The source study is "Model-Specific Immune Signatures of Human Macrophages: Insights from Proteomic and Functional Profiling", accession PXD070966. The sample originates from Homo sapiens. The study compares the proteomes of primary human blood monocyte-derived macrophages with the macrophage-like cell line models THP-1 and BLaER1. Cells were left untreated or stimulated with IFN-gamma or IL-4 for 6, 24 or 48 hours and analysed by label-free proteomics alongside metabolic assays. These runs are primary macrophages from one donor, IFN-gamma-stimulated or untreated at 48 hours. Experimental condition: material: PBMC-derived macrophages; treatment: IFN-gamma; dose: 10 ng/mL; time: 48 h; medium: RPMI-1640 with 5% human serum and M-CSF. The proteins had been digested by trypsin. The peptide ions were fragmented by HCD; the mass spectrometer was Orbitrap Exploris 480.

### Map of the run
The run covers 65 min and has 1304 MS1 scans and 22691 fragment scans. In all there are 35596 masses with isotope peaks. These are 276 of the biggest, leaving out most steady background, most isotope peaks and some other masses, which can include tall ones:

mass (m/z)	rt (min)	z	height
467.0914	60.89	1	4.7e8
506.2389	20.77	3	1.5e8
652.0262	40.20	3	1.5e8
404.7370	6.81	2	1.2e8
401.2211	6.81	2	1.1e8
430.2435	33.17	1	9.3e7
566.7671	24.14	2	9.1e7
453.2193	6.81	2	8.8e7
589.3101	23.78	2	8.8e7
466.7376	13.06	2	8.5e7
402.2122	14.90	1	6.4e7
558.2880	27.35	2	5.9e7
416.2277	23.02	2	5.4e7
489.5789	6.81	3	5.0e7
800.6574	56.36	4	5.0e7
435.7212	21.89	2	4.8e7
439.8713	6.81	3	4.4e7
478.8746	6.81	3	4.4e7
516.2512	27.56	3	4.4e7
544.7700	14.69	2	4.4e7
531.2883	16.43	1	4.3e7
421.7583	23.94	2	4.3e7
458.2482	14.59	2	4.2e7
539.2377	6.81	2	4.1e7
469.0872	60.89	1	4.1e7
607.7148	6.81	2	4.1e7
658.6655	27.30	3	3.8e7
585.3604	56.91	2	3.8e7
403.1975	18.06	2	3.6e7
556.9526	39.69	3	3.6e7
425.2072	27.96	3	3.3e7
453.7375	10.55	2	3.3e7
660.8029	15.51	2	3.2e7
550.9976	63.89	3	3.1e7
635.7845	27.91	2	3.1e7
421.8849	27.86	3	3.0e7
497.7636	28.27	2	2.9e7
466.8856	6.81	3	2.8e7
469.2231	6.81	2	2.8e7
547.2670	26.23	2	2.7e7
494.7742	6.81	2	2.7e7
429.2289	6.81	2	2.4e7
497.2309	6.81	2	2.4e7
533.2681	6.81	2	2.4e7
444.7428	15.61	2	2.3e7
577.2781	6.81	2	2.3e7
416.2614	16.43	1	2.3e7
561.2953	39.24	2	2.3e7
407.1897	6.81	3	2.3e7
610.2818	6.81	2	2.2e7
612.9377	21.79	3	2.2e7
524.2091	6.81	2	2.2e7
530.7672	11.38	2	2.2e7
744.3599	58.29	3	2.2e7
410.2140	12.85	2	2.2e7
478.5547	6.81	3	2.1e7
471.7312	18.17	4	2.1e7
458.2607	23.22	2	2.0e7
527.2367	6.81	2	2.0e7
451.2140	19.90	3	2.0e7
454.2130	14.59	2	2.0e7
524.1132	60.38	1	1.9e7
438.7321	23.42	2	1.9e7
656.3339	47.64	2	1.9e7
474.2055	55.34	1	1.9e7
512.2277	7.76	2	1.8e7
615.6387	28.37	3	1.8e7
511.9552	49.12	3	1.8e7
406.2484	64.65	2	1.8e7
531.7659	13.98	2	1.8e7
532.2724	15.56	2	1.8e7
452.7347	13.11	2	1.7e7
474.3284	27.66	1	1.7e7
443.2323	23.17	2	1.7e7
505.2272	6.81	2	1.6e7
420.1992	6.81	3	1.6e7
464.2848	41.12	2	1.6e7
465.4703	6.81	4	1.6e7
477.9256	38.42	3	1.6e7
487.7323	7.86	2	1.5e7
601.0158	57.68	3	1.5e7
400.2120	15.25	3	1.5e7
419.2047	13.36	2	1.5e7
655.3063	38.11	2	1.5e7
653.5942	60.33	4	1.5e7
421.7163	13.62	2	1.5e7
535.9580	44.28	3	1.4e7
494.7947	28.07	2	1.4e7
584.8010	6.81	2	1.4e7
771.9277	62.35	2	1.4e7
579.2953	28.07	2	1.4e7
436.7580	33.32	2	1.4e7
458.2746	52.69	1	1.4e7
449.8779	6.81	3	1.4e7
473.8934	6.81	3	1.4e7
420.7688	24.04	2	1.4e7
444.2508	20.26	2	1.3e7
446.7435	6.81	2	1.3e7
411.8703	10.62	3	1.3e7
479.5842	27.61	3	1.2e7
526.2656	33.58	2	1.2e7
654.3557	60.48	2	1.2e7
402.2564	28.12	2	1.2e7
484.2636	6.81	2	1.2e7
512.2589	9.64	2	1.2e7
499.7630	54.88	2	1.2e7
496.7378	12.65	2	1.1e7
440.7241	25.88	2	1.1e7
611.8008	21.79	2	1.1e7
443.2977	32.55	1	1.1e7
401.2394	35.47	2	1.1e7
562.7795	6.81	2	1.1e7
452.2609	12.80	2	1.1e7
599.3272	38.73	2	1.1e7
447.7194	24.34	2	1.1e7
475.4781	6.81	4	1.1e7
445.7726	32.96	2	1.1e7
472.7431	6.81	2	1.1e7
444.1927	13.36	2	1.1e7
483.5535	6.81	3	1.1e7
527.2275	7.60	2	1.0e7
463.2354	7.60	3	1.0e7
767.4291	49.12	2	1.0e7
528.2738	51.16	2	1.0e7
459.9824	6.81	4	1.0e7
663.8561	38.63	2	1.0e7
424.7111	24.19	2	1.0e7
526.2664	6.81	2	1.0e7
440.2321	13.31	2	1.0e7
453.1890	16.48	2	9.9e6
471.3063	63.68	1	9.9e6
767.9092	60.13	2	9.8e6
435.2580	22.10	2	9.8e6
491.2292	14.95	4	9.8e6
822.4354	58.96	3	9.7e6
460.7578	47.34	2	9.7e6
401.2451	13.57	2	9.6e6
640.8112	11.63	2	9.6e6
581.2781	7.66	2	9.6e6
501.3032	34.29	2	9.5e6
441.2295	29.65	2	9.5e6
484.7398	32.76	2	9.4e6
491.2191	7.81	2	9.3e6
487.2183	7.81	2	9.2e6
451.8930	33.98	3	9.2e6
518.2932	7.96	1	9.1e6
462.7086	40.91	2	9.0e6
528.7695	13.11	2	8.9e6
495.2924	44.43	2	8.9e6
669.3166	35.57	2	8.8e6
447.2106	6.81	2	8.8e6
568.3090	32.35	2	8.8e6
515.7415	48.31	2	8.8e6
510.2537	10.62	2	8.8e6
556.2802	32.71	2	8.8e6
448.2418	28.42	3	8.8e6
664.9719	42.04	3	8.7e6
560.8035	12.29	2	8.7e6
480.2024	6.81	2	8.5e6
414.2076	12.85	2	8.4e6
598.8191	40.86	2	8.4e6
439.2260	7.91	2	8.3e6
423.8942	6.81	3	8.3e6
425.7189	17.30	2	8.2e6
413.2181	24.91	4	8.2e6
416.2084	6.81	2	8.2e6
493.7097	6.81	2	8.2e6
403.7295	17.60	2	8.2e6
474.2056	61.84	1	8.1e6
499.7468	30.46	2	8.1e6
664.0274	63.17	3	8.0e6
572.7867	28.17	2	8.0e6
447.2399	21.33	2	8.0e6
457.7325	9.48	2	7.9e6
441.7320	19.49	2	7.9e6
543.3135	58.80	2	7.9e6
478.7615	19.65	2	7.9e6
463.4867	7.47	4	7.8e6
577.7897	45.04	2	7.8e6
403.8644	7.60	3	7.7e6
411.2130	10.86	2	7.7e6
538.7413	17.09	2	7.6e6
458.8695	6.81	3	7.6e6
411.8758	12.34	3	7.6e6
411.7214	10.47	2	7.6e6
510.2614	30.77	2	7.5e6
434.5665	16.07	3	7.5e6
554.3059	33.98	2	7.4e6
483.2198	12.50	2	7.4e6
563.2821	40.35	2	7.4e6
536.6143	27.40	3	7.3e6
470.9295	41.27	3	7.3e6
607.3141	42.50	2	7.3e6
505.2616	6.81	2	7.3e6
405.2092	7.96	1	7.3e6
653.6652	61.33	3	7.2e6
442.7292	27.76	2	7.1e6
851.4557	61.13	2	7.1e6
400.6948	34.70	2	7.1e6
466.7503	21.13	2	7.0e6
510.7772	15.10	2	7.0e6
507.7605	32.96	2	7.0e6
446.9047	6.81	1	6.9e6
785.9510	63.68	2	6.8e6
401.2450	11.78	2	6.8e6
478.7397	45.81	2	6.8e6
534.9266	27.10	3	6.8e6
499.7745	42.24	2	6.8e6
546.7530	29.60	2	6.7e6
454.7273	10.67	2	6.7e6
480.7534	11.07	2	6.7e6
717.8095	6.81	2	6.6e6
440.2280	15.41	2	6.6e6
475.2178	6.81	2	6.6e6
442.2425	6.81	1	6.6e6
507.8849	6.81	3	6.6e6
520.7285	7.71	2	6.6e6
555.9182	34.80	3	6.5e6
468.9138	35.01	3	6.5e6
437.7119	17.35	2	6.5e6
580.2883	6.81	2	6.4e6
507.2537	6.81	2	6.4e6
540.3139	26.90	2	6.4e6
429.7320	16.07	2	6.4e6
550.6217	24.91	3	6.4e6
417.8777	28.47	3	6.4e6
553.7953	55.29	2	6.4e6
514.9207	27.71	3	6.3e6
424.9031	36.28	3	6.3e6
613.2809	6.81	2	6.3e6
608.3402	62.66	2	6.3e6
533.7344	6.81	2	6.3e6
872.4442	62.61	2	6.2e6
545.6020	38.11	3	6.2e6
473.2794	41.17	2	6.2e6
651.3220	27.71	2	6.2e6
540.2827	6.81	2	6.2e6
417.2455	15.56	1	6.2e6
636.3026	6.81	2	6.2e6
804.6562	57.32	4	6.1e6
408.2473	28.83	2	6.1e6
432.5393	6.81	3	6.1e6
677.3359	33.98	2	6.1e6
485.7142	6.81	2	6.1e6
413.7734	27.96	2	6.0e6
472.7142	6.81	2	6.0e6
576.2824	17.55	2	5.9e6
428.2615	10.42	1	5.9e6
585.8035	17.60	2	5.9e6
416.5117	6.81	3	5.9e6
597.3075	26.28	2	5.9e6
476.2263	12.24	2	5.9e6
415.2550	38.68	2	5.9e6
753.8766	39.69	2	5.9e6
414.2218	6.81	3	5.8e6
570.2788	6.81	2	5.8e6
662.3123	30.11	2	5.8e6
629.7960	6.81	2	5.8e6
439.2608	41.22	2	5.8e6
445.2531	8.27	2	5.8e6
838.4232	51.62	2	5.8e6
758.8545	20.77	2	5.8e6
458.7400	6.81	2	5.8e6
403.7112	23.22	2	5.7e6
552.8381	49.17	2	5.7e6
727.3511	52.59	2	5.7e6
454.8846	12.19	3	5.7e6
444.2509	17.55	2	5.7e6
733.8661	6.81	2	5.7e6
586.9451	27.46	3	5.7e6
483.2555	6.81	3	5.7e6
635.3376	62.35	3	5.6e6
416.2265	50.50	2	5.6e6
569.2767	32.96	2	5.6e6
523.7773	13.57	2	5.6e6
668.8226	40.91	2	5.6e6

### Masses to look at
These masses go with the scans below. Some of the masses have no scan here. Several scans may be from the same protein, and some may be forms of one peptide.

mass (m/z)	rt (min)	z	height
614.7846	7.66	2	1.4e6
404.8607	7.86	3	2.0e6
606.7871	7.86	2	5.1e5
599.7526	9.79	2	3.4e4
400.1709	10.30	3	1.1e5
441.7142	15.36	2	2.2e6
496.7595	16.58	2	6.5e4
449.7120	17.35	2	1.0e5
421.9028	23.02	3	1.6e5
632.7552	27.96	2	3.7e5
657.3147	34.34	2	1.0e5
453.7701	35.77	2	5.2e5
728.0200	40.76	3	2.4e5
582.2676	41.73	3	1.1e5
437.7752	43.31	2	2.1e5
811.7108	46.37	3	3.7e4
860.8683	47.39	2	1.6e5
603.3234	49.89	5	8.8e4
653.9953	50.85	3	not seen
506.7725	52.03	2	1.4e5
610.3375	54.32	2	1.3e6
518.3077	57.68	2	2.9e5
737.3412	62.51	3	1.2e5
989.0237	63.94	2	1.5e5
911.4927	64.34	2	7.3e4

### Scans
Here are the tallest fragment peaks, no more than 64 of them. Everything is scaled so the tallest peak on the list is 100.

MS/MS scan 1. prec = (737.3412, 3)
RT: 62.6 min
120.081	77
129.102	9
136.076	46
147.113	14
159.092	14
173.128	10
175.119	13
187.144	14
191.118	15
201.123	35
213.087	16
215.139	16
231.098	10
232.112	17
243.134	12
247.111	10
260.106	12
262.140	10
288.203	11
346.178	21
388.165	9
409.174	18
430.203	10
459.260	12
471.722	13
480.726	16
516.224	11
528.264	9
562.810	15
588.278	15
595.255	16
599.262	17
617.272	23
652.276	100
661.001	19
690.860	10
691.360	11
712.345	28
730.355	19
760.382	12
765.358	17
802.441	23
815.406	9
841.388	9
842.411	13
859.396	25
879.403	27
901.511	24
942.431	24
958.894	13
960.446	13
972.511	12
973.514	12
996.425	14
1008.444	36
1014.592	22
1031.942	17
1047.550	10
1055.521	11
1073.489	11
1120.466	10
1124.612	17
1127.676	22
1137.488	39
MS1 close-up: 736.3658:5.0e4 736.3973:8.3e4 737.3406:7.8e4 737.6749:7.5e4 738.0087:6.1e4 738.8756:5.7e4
Assigned peaks: y(1) at 147.113 | y(2) at 262.140 | y(3) at 409.174 | y(4) at 595.255 | y(5) at 652.276 | y(6) at 765.358 | y(7) at 879.403 | y(8) at 1008.444 | y(9) at 1137.488 | b(2) at 260.106 | b(3) at 388.165 | b(4) at 516.224 | b(5) at 617.272 | b(6) at 730.355 | b(7) at 859.396 | b(8) at 960.446 | y(1)-H2O at 129.102 | y(5)-CH4SO at 588.278 | y(7)-CH4SO at 815.406 | y(9)-CH4SO at 1073.489 | y(9)-NH3 at 1120.466 | b(5)-H2O at 599.262 | b(6)-H2O at 712.345 | b(7)-H2O at 841.388 | b(8)-H2O at 942.431 | b(9)-H2O at 1055.521 | a(2) at 232.112 | internal TI-CO at 187.144 | internal ET-H2O at 213.087 | internal TI at 215.139 | internal ET at 231.098 | internal IE at 243.134 | imm(W) at 159.092
Matches:
#1 C(cam)VQQTIETIEENIGWM(ox)DK (confidence 99%)
Source protein: Endoplasmic reticulum aminopeptidase 1 (ERAP1, Q9NZ08)

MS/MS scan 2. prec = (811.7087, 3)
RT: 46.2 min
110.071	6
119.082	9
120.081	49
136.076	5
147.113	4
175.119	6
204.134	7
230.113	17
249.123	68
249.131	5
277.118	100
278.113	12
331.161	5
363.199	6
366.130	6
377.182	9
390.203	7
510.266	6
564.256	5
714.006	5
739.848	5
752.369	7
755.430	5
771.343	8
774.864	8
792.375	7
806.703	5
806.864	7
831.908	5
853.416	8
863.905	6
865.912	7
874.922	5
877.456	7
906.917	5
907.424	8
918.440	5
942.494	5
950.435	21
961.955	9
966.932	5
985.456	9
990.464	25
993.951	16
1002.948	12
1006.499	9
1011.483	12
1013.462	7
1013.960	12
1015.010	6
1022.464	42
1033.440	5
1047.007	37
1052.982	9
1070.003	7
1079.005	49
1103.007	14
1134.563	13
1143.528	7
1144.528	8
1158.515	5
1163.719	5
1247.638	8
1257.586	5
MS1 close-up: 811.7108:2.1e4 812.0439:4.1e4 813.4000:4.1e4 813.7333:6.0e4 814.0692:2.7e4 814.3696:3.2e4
Assigned peaks: y(1) at 175.119 | y(3) at 363.199 | y(4) at 510.266 | y(6) at 752.369 | y(7) at 853.416 | y(9) at 1011.483 | y(10) at 1158.515 | y(11) at 1257.586 | y(13)(2+) at 771.343 | y(14)(2+) at 806.864 | y(16)(2+) at 906.917 | y(17)(2+) at 950.435 | y(18)(2+) at 993.951 | y(19)(2+) at 1022.464 | y(20)(2+) at 1079.005 | y(21)(2+) at 1143.528 | b(2) at 277.118 | b(3) at 390.203 | y(14)-CH4SO(2+) at 774.864 | y(16)-CH4SO(2+) at 874.922 | y(17)-CH4SO(2+) at 918.440 | y(18)-CH4SO(2+) at 961.955 | y(19)-CH4SO(2+) at 990.464 | y(19)-H2O(2+) at 1013.462 | y(19)-NH3(2+) at 1013.960 | y(20)-CH4SO(2+) at 1047.007 | y(20)-H2O(2+) at 1070.003 | a(2) at 249.123 | imm(H) at 110.071 | imm(F) at 120.081 | y(16)(2+)+i at 907.424
Matches:
#1 FELGSSSIAHM(ox)VM(ox)GTTNQFSTR (confidence 99%)
Source protein: Endoplasmic reticulum aminopeptidase 1 (ERAP1, Q9NZ08)
Likely co-fragmented peptide: YNVLGAETVLNQM(ox)R (2+), giving b(2) at 278.113 | b(3) at 377.182 | y(4) at 564.256 | y(7) at 877.456 | y(8) at 1006.499 | y(10) at 1134.563 | y(11) at 1247.638

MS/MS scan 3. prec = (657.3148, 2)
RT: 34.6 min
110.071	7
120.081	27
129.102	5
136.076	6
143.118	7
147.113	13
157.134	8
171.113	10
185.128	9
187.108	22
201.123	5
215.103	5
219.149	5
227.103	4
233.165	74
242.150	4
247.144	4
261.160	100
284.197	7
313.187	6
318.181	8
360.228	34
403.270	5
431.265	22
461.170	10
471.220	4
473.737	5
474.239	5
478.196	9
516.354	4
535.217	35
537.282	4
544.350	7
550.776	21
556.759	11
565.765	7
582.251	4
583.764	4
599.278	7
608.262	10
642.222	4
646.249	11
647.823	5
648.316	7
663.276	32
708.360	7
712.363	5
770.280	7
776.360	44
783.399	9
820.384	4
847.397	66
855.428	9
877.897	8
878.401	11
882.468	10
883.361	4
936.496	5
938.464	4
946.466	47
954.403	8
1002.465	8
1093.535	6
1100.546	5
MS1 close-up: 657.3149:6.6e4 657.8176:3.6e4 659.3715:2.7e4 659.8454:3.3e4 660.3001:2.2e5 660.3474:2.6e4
Assigned peaks: y(1) at 147.113 | y(5) at 642.222 | y(6) at 770.280 | y(7) at 883.361 | y(8) at 954.403 | b(2) at 261.160 | b(3) at 360.228 | b(4) at 431.265 | b(5) at 544.350 | y(1)-H2O at 129.102 | a(2) at 233.165 | a(4) at 403.270 | a(5) at 516.354 | precursor-H2O(2+) at 648.316 | internal VAL at 284.197 | internal ALQ at 313.187 | internal FVA at 318.181 | imm(F) at 120.081
Matches:
#1 LFVALQGC(cam)M(diox)DK (confidence 85%)
Source protein: Very long-chain specific acyl-CoA dehydrogenase, mitochondrial (ACADVL, P49748)

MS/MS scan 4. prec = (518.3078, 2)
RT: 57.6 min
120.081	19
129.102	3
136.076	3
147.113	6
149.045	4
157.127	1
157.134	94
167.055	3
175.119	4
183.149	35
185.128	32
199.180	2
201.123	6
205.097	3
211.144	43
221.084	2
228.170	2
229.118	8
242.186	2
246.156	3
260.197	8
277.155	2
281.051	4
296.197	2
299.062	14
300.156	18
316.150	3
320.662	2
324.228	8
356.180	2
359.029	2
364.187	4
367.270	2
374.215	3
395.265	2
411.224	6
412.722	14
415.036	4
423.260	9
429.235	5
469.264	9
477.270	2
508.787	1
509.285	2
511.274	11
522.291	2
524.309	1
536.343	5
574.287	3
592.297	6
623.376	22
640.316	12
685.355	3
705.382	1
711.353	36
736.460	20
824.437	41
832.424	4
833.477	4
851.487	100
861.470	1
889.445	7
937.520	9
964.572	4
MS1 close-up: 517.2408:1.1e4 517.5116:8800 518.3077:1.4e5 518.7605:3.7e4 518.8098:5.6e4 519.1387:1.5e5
Assigned peaks: y(1) at 147.113 | y(2) at 260.197 | y(3) at 423.260 | y(4) at 536.343 | y(5) at 623.376 | y(6) at 736.460 | y(7) at 851.487 | y(8) at 964.572 | b(2) at 185.128 | b(3) at 300.156 | y(1)-H2O at 129.102 | y(2)-H2O at 242.186 | y(7)-H2O at 833.477 | a(2) at 157.134 | internal LS at 201.123 | internal LD at 229.118 | internal LY at 277.155 | internal DLS at 316.150 | internal SLY at 364.187 | internal LDLS at 429.235 | internal LSLY at 477.270 | imm(Y) at 136.076
Matches:
#1 ALDLSLYLK (confidence 99%)
Source protein: Endoplasmic reticulum aminopeptidase 1 (ERAP1, Q9NZ08)
Likely co-fragmented peptide: FGFYEVFK (2+), giving b(2) at 205.097 | y(4) at 522.291 | y(5) at 685.355 | y(6) at 832.424 | y(7) at 889.445

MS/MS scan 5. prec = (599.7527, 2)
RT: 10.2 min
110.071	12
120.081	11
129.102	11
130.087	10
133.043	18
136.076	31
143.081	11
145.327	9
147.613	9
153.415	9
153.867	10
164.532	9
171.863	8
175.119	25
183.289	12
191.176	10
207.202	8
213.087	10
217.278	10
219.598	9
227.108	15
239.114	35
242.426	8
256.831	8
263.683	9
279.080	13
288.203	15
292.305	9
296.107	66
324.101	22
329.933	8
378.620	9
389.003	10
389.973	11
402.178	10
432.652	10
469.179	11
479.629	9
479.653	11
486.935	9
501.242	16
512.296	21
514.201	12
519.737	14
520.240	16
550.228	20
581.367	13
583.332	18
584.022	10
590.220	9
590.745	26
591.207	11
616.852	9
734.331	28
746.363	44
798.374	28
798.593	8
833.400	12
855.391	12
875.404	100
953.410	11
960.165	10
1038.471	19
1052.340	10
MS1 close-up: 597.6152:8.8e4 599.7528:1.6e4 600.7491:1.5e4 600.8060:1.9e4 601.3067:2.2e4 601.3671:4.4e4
Assigned peaks: y(1) at 175.119 | y(2) at 288.203 | y(4) at 512.296 | y(5) at 583.332 | y(6) at 746.363 | y(7) at 875.404 | y(8) at 1038.471 | y(8)(2+) at 519.737 | b(2) at 324.101 | a(1) at 133.043 | a(2) at 296.107 | precursor-H2O(2+) at 590.745 | imm(H) at 110.071 | imm(Y) at 136.076 | y(8)(2+)+i at 520.240
Matches:
#1 C(cam)YEM(diox)ASHLR (confidence 90%)
Source protein: Profilin-1 (PFN1, P07737)

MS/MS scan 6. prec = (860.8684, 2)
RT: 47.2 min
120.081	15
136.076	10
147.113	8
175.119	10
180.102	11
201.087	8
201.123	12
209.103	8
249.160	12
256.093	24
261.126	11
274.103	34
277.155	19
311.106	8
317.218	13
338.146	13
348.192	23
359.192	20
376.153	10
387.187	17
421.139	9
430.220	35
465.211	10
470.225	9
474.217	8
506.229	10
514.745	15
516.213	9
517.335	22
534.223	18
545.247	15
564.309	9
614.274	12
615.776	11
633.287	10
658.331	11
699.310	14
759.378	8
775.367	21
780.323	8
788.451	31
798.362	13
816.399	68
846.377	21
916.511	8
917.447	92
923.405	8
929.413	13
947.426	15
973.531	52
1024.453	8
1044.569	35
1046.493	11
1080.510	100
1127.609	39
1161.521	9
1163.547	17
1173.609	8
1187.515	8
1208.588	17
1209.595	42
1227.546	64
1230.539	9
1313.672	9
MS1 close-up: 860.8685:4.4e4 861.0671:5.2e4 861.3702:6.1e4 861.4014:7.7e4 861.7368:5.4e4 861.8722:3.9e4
Assigned peaks: y(1) at 175.119 | y(7) at 923.405 | y(8) at 1024.453 | y(9) at 1187.515 | b(3) at 274.103 | b(4) at 387.187 | b(5) at 534.223 | b(3)-H2O at 256.093 | b(5)-CH4SO at 470.225 | b(5)-H2O at 516.213 | b(6)-CH4SO at 633.287 | b(7)-H2O at 780.323 | a(4) at 359.192 | a(5) at 506.229 | imm(Y) at 136.076
Matches:
#1 GTDIM(ox)YTGTLDC(cam)W(ox)R (confidence 35%)
Source protein: ADP/ATP translocase 2 (SLC25A5, P05141), if the peptide is right

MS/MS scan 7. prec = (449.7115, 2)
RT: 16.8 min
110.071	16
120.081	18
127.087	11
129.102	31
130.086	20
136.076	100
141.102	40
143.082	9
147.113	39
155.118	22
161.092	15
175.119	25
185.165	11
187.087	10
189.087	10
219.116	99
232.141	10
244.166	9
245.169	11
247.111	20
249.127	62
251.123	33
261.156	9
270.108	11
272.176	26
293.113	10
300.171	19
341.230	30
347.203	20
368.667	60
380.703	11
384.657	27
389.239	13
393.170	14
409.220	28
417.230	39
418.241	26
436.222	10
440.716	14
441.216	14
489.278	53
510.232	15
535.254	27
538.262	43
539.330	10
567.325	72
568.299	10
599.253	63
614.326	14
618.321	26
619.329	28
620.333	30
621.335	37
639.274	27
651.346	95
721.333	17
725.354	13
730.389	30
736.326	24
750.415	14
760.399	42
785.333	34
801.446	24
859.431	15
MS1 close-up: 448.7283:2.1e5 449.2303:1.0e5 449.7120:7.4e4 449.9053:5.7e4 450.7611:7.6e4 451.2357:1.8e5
Assigned peaks: y(1) at 147.113 | y(4) at 436.222 | y(5) at 599.253 | y(6) at 785.333 | y(6)(2+) at 393.170 | b(2) at 300.171 | y(1)-H2O at 129.102 | y(1)-NH3 at 130.086 | y(5)-CH4SO at 535.254 | y(6)-CH4SO at 721.333 | y(6)-NH3(2+) at 384.657 | a(2) at 272.176
Matches:
#1 LWM(diox)AAM(ox)K (confidence 40%)
Source protein: Glutathione S-transferase omega-1 (GSTO1, P78417), if the peptide is right

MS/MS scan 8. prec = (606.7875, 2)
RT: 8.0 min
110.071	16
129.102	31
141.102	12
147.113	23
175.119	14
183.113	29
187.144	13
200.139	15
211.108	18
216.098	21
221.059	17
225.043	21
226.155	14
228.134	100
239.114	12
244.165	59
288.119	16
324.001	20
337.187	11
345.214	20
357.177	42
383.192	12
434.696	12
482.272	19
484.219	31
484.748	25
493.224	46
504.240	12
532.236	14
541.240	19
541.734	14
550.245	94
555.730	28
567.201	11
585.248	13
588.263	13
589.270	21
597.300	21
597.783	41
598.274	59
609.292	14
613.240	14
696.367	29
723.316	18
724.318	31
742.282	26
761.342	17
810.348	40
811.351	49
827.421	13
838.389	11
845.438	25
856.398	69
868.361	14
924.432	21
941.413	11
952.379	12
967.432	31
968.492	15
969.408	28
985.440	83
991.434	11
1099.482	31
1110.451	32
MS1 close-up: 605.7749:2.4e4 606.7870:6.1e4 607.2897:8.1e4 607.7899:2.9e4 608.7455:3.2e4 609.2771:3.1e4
Assigned peaks: y(1) at 147.113 | y(2) at 244.165 | y(3) at 345.214 | y(4) at 482.272 | y(5) at 597.300 | y(6) at 696.367 | y(7) at 856.398 | y(8) at 985.440 | y(8)(2+) at 493.224 | y(9) at 1099.482 | y(9)(2+) at 550.245 | b(2) at 228.134 | b(3) at 357.177 | b(7) at 868.361 | b(8) at 969.408 | y(1)-H2O at 129.102 | y(2)-H2O at 226.155 | y(7)-H2O at 838.389 | y(8)-H2O at 967.432 | y(8)-H2O(2+) at 484.219 | y(9)-H2O(2+) at 541.240 | y(9)-NH3(2+) at 541.734 | b(2)-NH3 at 211.108 | b(8)-NH3 at 952.379 | a(2) at 200.139 | a(8) at 941.413 | precursor-H2O(2+) at 597.783 | precursor-NH3(2+) at 598.274 | internal HT at 239.114 | imm(H) at 110.071
Matches:
#1 LNEC(cam)VDHTPK (confidence 99%)
Source protein: Glutathione S-transferase omega-1 (GSTO1, P78417)

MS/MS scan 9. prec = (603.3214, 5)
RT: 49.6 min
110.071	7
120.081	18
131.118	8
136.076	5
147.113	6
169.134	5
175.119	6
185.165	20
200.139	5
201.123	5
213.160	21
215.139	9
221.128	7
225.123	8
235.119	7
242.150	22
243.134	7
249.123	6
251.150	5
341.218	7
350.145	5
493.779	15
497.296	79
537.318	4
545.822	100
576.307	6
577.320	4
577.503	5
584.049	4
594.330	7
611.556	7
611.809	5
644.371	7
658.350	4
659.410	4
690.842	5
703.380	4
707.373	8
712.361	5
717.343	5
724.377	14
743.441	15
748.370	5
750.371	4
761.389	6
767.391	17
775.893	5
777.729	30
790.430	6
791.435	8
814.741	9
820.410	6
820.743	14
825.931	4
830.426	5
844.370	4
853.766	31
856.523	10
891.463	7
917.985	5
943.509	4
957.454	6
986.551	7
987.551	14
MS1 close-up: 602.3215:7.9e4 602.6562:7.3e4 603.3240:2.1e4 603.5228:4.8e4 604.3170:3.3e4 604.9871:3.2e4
Assigned peaks: -
Matches: no confident match

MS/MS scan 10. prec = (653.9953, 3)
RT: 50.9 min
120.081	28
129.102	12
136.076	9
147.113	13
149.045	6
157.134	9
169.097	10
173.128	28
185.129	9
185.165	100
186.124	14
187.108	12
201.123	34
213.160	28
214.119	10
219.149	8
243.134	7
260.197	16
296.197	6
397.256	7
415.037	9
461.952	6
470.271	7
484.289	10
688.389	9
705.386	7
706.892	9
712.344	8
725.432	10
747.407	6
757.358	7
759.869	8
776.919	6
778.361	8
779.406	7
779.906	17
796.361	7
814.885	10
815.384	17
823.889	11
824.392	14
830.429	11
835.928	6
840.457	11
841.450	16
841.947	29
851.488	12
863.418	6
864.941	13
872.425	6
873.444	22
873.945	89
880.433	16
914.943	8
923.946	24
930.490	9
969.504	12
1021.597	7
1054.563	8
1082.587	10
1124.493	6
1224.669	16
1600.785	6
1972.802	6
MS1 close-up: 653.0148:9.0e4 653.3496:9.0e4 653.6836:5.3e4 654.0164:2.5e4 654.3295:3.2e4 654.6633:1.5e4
Assigned peaks: y(1) at 147.113 | y(2) at 260.197 | y(3) at 397.256 | y(4) at 484.289 | y(6) at 725.432 | y(7) at 840.457 | y(8) at 969.504 | y(9) at 1082.587 | y(14)(2+) at 823.889 | y(15)(2+) at 880.433 | y(16)(2+) at 923.946 | b(2) at 201.123 | y(1)-H2O at 129.102 | y(14)-H2O(2+) at 814.885 | y(16)-H2O(2+) at 914.943 | b(3)-H2O at 296.197 | a(2) at 173.128 | y(14)-H2O(2+)+i at 815.384 | y(14)(2+)+i at 824.392
Matches:
#1 ISIEM(diox)NGTLEDQLSHLK (confidence 85%)
Source protein: Alpha-actinin-4 (ACTN4, O43707)

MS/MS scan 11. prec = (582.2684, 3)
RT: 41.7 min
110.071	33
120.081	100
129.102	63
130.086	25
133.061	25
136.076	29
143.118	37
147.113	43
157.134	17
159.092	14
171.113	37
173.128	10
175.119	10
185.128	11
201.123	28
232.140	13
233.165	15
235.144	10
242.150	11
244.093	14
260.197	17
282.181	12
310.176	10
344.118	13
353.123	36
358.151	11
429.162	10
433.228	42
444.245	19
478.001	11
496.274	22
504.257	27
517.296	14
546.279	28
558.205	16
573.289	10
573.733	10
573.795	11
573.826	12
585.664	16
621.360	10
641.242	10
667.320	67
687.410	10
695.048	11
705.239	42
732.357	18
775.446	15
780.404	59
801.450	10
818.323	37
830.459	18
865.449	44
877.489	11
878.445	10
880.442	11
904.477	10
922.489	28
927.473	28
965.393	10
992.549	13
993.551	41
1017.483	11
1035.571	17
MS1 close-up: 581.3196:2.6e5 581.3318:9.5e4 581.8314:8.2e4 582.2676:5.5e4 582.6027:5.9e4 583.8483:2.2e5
Assigned peaks: y(1) at 147.113 | y(2) at 310.176 | y(4) at 504.257 | y(5) at 667.320 | y(6) at 780.404 | y(7) at 927.473 | b(4) at 429.162 | b(5) at 558.205 | b(6) at 705.239 | b(7) at 818.323 | b(8) at 965.393 | y(1)-H2O at 129.102 | y(1)-NH3 at 130.086 | b(6)-CH4SO at 641.242 | internal YGH at 358.151 | imm(H) at 110.071 | imm(F) at 120.081 | imm(Y) at 136.076
Matches:
#1 PSDEEM(ox)LFIYGHYK (confidence 99%)
Source protein: Acyl-CoA-binding protein (DBI, P07108)

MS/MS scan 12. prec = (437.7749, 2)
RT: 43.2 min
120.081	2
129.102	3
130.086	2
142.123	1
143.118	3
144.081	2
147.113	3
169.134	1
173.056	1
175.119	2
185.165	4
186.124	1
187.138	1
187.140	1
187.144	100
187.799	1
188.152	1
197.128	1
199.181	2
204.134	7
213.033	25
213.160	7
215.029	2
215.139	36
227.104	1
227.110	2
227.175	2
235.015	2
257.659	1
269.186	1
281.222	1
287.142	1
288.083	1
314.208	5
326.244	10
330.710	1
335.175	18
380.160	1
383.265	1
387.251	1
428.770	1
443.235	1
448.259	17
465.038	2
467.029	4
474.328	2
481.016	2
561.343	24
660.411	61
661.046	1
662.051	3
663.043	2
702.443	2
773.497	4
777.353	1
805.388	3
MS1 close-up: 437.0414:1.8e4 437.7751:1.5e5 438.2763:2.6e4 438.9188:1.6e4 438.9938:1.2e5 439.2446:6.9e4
Assigned peaks: y(1) at 147.113 | y(2) at 204.134 | y(3) at 335.175 | y(4) at 448.259 | y(5) at 561.343 | y(6) at 660.411 | y(6)(2+) at 330.710 | y(7) at 773.497 | y(7)(2+) at 387.251 | b(2) at 215.139 | b(3) at 314.208 | y(1)-H2O at 129.102 | y(1)-NH3 at 130.086 | y(2)-H2O at 186.124 | b(2)-H2O at 197.128 | a(2) at 187.144 | precursor-H2O(2+) at 428.770 | internal LV-CO at 185.165 | internal LL-CO at 199.181 | internal LV at 213.160 | internal LL at 227.175 | internal LVL at 326.244
Matches:
#1 TLVLLMGK (confidence 99%)
Source protein: Profilin-1 (PFN1, P07737)

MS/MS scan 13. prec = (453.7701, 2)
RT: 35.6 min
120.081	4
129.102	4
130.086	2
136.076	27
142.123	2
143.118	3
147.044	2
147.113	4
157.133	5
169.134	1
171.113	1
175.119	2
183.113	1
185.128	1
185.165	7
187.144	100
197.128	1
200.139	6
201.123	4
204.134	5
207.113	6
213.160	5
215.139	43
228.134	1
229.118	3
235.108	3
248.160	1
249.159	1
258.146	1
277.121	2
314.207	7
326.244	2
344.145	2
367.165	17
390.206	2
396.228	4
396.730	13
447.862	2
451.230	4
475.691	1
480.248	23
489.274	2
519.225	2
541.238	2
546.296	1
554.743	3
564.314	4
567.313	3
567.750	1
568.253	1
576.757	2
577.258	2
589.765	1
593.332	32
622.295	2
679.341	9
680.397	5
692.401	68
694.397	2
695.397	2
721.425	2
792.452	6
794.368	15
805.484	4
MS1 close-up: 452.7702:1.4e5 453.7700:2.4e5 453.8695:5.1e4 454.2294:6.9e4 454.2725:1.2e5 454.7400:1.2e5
Compared with scan 12, the neutral mass is about 31.99 Da heavier. Recurring here: scan 12's b(2), b(3), y(1) and y(2). Shifted by that mass: scan 12's y(3) to 367.165, y(4) to 480.248, y(5) to 593.332, y(6) to 692.401, y(7) to 805.484.
Assigned peaks: y(1) at 147.113 | y(2) at 204.134 | y(3) at 367.165 | y(4) at 480.248 | y(5) at 593.332 | y(6) at 692.401 | y(7) at 805.484 | b(2) at 215.139 | b(3) at 314.207 | y(1)-H2O at 129.102 | y(1)-NH3 at 130.086 | b(2)-H2O at 197.128 | a(2) at 187.144 | internal LV-CO at 185.165 | internal LV at 213.160 | internal LM(diox) at 277.121 | internal LVL at 326.244 | internal LLM(diox) at 390.206 | internal VLLM(diox) at 489.274
Matches:
#1 TLVLLM(diox)GK (confidence 90%)
Source protein: Profilin-1 (PFN1, P07737)

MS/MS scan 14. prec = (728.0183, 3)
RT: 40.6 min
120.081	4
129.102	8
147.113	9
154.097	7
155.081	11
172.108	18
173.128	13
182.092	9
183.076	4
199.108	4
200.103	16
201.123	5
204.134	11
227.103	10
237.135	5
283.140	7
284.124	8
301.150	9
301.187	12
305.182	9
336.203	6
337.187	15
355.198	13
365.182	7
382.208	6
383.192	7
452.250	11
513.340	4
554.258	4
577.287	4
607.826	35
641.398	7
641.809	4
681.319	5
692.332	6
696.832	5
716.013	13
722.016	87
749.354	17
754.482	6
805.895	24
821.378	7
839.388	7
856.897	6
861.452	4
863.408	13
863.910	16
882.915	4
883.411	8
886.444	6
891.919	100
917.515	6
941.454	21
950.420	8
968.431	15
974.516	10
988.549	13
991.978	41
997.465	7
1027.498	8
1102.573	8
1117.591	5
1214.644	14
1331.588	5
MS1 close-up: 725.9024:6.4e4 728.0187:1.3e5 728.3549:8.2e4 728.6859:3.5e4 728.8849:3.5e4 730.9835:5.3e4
Assigned peaks: y(1) at 147.113 | y(2) at 204.134 | y(3) at 305.182 | y(4) at 452.250 | y(9) at 997.465 | y(10)(2+) at 577.287 | y(11)(2+) at 641.809 | y(12)(2+) at 692.332 | y(13)(2+) at 749.354 | y(14)(2+) at 805.895 | y(15)(2+) at 863.408 | y(16)(2+) at 891.919 | y(17)(2+) at 941.454 | y(18)(2+) at 991.978 | y(19)(2+) at 1027.498 | b(2) at 200.103 | b(3) at 301.150 | y(1)-H2O at 129.102 | y(16)-H2O(2+) at 882.915 | b(2)-H2O at 182.092 | b(2)-NH3 at 183.076 | b(3)-H2O at 283.140 | b(3)-NH3 at 284.124 | b(4)-H2O at 382.208 | b(4)-NH3 at 383.192 | b(6)-H2O at 554.258 | b(9)-NH3 at 883.411 | b(16)-H2O(2+) at 856.897 | a(2) at 172.108 | precursor-H2O(3+) at 722.016 | internal PG at 155.081 | internal TV-CO at 173.128 | internal TV at 201.123 | imm(F) at 120.081 | y(15)(2+)+i at 863.910
Matches:
#1 QATVGDINTERPGM(diox)LDFTGK (confidence 85%)
Source protein: Acyl-CoA-binding protein (DBI, P07108)

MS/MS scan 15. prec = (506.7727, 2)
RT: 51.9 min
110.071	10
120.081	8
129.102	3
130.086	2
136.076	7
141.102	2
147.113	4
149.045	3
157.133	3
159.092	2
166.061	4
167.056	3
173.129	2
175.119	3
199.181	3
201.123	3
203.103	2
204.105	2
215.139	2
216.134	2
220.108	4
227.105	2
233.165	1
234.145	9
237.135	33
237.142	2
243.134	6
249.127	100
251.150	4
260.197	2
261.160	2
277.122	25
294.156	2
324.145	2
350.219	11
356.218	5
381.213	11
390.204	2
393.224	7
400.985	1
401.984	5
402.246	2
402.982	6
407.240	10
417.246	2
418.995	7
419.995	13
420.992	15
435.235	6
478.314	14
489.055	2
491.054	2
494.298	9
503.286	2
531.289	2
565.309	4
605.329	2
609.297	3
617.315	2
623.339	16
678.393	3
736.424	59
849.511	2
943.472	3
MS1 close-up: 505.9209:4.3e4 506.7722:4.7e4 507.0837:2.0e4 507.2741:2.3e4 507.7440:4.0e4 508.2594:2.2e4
Assigned peaks: y(1) at 147.113 | y(2) at 234.145 | y(3) at 381.213 | y(4) at 494.298 | y(5) at 623.339 | y(6) at 736.424 | y(7) at 849.511 | b(2) at 277.122 | b(3) at 390.204 | y(1)-H2O at 129.102 | y(1)-NH3 at 130.086 | y(2)-H2O at 216.134 | y(5)-H2O at 605.329 | a(2) at 249.127 | internal LE-CO at 215.139 | internal LF-CO at 233.165 | internal LE at 243.134 | internal LF at 261.160 | internal ILE at 356.218 | internal LELF at 503.286 | imm(F) at 120.081
Matches:
#1 M(diox)ILELFSK (confidence 90%)
Source protein: Glutathione S-transferase omega-1 (GSTO1, P78417)

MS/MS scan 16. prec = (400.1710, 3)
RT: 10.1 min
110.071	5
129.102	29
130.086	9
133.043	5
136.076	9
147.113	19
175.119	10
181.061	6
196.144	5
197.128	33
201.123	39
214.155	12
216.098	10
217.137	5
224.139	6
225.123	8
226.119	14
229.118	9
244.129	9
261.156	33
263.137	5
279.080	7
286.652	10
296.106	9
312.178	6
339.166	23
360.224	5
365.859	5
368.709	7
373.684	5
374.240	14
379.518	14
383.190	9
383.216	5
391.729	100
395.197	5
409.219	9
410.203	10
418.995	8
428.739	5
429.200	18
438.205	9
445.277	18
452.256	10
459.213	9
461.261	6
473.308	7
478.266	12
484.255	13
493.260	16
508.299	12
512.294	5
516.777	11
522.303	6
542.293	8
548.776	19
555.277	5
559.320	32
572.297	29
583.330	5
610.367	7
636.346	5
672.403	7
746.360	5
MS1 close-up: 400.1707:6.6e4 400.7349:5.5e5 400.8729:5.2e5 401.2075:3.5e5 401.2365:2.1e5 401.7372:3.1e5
Assigned peaks: y(1) at 175.119 | y(4) at 512.294 | y(5) at 583.330 | y(6) at 746.360 | y(6)(2+) at 373.684 | y(7)(2+) at 438.205 | y(7)-H2O(2+) at 429.200 | a(1) at 133.043 | a(2) at 296.106 | imm(H) at 110.071 | imm(Y) at 136.076
Matches:
#1 C(cam)YEM(diox)ASHLR (confidence 40%)
Source protein: Profilin-1 (PFN1, P07737), if the peptide is right

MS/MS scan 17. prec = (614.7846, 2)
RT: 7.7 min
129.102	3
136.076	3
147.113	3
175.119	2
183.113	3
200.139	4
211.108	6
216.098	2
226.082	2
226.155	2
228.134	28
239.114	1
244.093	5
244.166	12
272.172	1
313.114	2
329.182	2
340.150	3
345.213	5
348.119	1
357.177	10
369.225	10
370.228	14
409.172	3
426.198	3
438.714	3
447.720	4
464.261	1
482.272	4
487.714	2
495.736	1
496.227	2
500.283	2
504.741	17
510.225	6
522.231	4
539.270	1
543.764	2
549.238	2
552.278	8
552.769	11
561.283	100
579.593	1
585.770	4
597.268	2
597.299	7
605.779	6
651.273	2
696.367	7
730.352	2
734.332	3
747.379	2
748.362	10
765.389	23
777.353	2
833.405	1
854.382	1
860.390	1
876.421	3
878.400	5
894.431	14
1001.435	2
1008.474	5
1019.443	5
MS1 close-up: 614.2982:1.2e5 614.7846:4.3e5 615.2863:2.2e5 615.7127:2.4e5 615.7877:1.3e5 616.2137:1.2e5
Assigned peaks: -
Matches: not identified

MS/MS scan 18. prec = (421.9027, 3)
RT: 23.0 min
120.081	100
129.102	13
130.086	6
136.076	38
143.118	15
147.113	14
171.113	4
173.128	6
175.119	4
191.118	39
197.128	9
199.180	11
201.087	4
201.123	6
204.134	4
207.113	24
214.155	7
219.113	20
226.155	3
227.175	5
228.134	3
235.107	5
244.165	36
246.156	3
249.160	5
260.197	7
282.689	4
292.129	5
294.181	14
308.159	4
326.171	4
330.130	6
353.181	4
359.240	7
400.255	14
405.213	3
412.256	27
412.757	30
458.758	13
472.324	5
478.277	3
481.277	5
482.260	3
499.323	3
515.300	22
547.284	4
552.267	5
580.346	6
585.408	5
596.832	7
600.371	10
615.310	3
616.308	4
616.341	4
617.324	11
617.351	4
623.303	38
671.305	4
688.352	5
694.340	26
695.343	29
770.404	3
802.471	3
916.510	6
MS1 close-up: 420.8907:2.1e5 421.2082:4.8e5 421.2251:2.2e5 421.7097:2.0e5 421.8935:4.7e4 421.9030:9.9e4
Assigned peaks: y(1) at 147.113 | y(2) at 260.197 | y(5) at 617.351 | y(6) at 802.471 | y(7) at 916.510 | y(7)(2+) at 458.758 | y(8)(2+) at 515.300 | y(9)(2+) at 596.832 | b(2) at 235.107 | y(1)-H2O at 129.102 | y(1)-NH3 at 130.086 | a(2) at 207.113 | imm(Y) at 136.076
Matches:
#1 AYINK(cam)VEELK (confidence 75%)
Source protein: Acyl-CoA-binding protein (DBI, P07108), if the peptide is right

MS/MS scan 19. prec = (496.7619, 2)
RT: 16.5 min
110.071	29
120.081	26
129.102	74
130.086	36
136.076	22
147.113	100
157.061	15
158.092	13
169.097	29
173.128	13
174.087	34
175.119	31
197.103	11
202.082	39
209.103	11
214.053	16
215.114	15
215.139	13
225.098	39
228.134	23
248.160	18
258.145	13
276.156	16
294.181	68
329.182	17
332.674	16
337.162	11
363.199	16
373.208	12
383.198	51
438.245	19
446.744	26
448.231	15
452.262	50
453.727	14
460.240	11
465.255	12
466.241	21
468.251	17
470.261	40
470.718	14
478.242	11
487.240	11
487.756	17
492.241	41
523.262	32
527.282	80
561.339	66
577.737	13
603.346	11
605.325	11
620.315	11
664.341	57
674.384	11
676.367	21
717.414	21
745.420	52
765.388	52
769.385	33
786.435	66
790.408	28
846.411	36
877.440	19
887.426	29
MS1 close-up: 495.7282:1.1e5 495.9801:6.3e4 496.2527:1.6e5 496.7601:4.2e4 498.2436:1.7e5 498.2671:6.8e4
Assigned peaks: y(1) at 147.113 | y(2) at 276.156 | y(3) at 373.208 | y(4) at 470.261 | y(5) at 527.282 | y(6) at 664.341 | y(6)(2+) at 332.674 | y(7) at 765.388 | y(7)(2+) at 383.198 | y(9)(2+) at 468.251 | b(3) at 228.134 | b(4) at 329.182 | b(5) at 466.241 | b(6) at 523.262 | b(7) at 620.315 | b(9) at 846.411 | y(1)-H2O at 129.102 | y(1)-NH3 at 130.086 | y(2)-H2O at 258.145 | b(5)-H2O at 448.231 | a(5) at 438.245 | precursor-H2O(2+) at 487.756 | imm(H) at 110.071
Matches:
#1 GGITHGPPEK (confidence 99%)
Source protein: Very long-chain specific acyl-CoA dehydrogenase, mitochondrial (ACADVL, P49748)

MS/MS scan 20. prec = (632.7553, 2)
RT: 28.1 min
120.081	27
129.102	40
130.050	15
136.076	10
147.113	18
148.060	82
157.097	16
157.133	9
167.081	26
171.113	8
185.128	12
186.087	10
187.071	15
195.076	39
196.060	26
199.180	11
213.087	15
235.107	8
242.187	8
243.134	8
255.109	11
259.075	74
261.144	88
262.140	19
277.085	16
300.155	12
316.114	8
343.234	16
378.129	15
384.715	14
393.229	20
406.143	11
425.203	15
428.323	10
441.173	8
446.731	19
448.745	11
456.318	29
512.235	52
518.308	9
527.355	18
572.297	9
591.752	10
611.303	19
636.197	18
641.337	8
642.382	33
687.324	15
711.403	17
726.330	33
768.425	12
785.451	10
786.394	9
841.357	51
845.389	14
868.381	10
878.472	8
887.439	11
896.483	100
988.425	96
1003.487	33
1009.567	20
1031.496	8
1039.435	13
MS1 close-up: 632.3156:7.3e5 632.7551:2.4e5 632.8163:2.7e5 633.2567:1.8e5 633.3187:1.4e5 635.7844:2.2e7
Assigned peaks: y(1) at 147.113 | y(2) at 262.140 | y(3) at 425.203 | y(4) at 512.235 | y(5) at 611.303 | y(6) at 726.330 | y(7) at 841.357 | y(8) at 988.425 | b(2) at 277.085 | y(1)-H2O at 129.102 | b(2)-CH4SO at 213.087 | b(2)-H2O at 259.075 | b(3)-H2O at 406.143 | b(5)-H2O at 636.197 | internal FDD at 378.129 | imm(F) at 120.081 | imm(Y) at 136.076
Matches:
#1 EM(ox)FDDVSYDK (confidence 99%)
Source protein: Endoplasmic reticulum aminopeptidase 1 (ERAP1, Q9NZ08)

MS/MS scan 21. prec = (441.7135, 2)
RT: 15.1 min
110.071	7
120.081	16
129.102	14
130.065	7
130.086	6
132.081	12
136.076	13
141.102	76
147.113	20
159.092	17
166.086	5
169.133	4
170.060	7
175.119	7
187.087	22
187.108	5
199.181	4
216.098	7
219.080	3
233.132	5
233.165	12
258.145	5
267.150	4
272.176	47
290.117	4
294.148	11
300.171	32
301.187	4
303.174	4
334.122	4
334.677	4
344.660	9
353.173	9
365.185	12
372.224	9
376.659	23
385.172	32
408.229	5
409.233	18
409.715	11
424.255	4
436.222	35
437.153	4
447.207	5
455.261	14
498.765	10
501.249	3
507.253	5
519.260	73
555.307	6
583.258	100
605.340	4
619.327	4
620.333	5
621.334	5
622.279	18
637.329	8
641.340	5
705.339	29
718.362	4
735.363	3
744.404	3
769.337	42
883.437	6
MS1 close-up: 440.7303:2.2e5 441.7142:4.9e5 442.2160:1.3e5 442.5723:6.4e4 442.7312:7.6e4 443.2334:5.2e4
Assigned peaks: y(1) at 147.113 | y(2) at 294.148 | y(3) at 365.185 | y(4) at 436.222 | y(5) at 583.258 | y(6) at 769.337 | y(6)(2+) at 385.172 | b(2) at 300.171 | b(3) at 447.207 | y(1)-H2O at 129.102 | y(1)-NH3 at 130.086 | y(3)-CH4SO at 301.187 | y(4)-CH4SO at 372.224 | y(5)-CH4SO at 519.260 | y(6)-CH4SO at 705.339 | y(6)-CH4SO(2+) at 353.173 | y(6)-NH3(2+) at 376.659 | a(2) at 272.176 | precursor-CH4SO(2+) at 409.715 | internal M(ox)A at 219.080 | internal M(ox)AA at 290.117 | internal WM(ox) at 334.122 | internal M(ox)AAM(ox) at 437.153 | imm(W) at 159.092
Matches:
#1 LWM(ox)AAM(ox)K (confidence 99%)
Source protein: Glutathione S-transferase omega-1 (GSTO1, P78417)

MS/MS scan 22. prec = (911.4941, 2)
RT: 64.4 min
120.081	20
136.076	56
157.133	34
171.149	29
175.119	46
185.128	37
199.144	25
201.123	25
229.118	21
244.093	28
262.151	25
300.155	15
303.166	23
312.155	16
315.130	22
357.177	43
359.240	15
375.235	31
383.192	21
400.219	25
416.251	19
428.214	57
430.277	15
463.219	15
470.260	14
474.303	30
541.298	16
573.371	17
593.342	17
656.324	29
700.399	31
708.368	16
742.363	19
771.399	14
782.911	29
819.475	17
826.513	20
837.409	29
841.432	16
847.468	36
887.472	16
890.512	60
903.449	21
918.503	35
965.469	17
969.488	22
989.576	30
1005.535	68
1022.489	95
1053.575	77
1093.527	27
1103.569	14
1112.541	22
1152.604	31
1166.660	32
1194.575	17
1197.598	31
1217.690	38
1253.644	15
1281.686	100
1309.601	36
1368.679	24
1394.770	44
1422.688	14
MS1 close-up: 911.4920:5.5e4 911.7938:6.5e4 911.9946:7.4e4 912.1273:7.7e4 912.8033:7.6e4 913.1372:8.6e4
Assigned peaks: y(1) at 175.119 | y(2) at 262.151 | y(3) at 375.235 | y(4) at 474.303 | y(5) at 573.371 | y(7) at 819.475 | y(8) at 890.512 | y(9) at 1053.575 | y(10) at 1166.660 | y(11) at 1281.686 | y(12) at 1394.770 | b(2) at 185.128 | b(3) at 300.155 | b(4) at 357.177 | b(5) at 428.214 | b(6) at 541.298 | b(7) at 656.324 | y(8)-CH4SO at 826.513 | y(9)-CH4SO at 989.576 | y(11)-CH4SO at 1217.690 | a(2) at 157.133 | a(5) at 400.219 | internal VV-CO at 171.149 | internal VV at 199.144 | internal LS at 201.123 | internal ID at 229.118 | internal ADG at 244.093 | internal ADGA at 315.130 | internal DLYA at 463.219 | imm(Y) at 136.076
Matches:
#1 LADGAIDLYAM(ox)VVVLSR (confidence 99%)
Source protein: Very long-chain specific acyl-CoA dehydrogenase, mitochondrial (ACADVL, P49748)

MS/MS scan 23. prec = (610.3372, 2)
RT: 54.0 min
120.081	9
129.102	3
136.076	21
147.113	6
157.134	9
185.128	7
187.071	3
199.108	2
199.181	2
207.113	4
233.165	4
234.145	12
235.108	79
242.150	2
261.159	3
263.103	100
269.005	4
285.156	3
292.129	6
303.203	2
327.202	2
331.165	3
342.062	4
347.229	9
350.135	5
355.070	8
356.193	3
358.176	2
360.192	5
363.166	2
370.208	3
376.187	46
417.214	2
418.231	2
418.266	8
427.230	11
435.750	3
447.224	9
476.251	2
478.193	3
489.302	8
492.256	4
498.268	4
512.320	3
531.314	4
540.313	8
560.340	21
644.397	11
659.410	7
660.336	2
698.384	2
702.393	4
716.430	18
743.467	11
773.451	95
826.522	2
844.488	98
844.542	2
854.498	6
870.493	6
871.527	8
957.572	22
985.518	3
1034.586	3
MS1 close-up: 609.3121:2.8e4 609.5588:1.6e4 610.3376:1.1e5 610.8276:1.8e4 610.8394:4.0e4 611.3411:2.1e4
Assigned peaks: y(1) at 147.113 | y(2) at 234.145 | y(3) at 347.229 | y(4) at 418.266 | y(5) at 489.302 | y(6) at 560.340 | y(7) at 659.410 | y(8) at 716.430 | y(9) at 773.451 | y(10) at 844.488 | y(11) at 957.572 | b(2) at 263.103 | b(3) at 376.187 | b(4) at 447.224 | b(7) at 660.336 | y(1)-H2O at 129.102 | b(3)-H2O at 358.176 | a(2) at 235.108 | internal LA-CO at 157.134 | internal LA at 185.128 | internal FL-CO at 233.165 | internal LAG at 242.150 | internal FL at 261.159 | internal AGGV at 285.156 | internal AAAI at 327.202 | imm(F) at 120.081
Matches:
#1 DFLAGGVAAAISK (confidence 99%)
Source protein: ADP/ATP translocase 2 (SLC25A5, P05141)

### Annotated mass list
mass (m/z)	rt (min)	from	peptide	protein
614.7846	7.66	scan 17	unassigned	-
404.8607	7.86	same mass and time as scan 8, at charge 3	LNEC(cam)VDHTPK	GSTO1
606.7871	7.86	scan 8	LNEC(cam)VDHTPK	GSTO1
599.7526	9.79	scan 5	C(cam)YEM(diox)ASHLR	PFN1
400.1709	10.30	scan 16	C(cam)YEM(diox)ASHLR (only a guess)	PFN1, if the peptide is right
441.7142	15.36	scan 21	LWM(ox)AAM(ox)K	GSTO1
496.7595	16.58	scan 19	GGITHGPPEK	ACADVL
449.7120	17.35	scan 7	LWM(diox)AAM(ox)K (only a guess)	GSTO1, if the peptide is right
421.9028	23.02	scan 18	AYINK(cam)VEELK (uncertain)	DBI, if the peptide is right
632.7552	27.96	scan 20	EM(ox)FDDVSYDK	ERAP1
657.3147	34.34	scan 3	LFVALQGC(cam)M(diox)DK	ACADVL
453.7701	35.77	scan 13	TLVLLM(diox)GK	PFN1
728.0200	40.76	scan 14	QATVGDINTERPGM(diox)LDFTGK	DBI
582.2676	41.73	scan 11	PSDEEM(ox)LFIYGHYK	DBI
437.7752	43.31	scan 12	TLVLLMGK	PFN1
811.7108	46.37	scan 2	FELGSSSIAHM(ox)VM(ox)GTTNQFSTR	ERAP1
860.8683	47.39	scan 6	GTDIM(ox)YTGTLDC(cam)W(ox)R (only a guess)	SLC25A5, if the peptide is right
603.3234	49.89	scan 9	unassigned	-
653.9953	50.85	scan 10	ISIEM(diox)NGTLEDQLSHLK	ACTN4
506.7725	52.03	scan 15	M(diox)ILELFSK	GSTO1
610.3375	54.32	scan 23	DFLAGGVAAAISK	SLC25A5
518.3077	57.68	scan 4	ALDLSLYLK	ERAP1
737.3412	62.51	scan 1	C(cam)VQQTIETIEENIGWM(ox)DK	ERAP1
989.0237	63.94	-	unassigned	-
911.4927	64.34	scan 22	LADGAIDLYAM(ox)VVVLSR	ACADVL

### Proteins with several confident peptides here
- Scans 1, 2, 4 and 20: 4 peptides of Endoplasmic reticulum aminopeptidase 1 (ERAP1, Q9NZ08). These scans cover residues 431-440, 657-665, 864-885 and 907-924 of its 941 residues.
- Scans 3, 19 and 22: 3 peptides of Very long-chain specific acyl-CoA dehydrogenase, mitochondrial (ACADVL, P49748). These scans cover residues 289-298, 470-480 and 568-584 of its 655 residues.
- Scans 5, 12 and 13: 2 peptides of Profilin-1 (PFN1, P07737). These scans cover residues 109-116 and 128-136 of its 140 residues. Scan 16 may belong here too.
- Scans 8, 15 and 21: 3 peptides of Glutathione S-transferase omega-1 (GSTO1, P78417). These scans cover residues 115-122, 189-198 and 201-207 of its 241 residues. Scan 7 may belong here too.
- Scans 11 and 14: 2 peptides of Acyl-CoA-binding protein (DBI, P07108). These scans cover residues 20-53 of its 87 residues. Scan 18 may belong here too.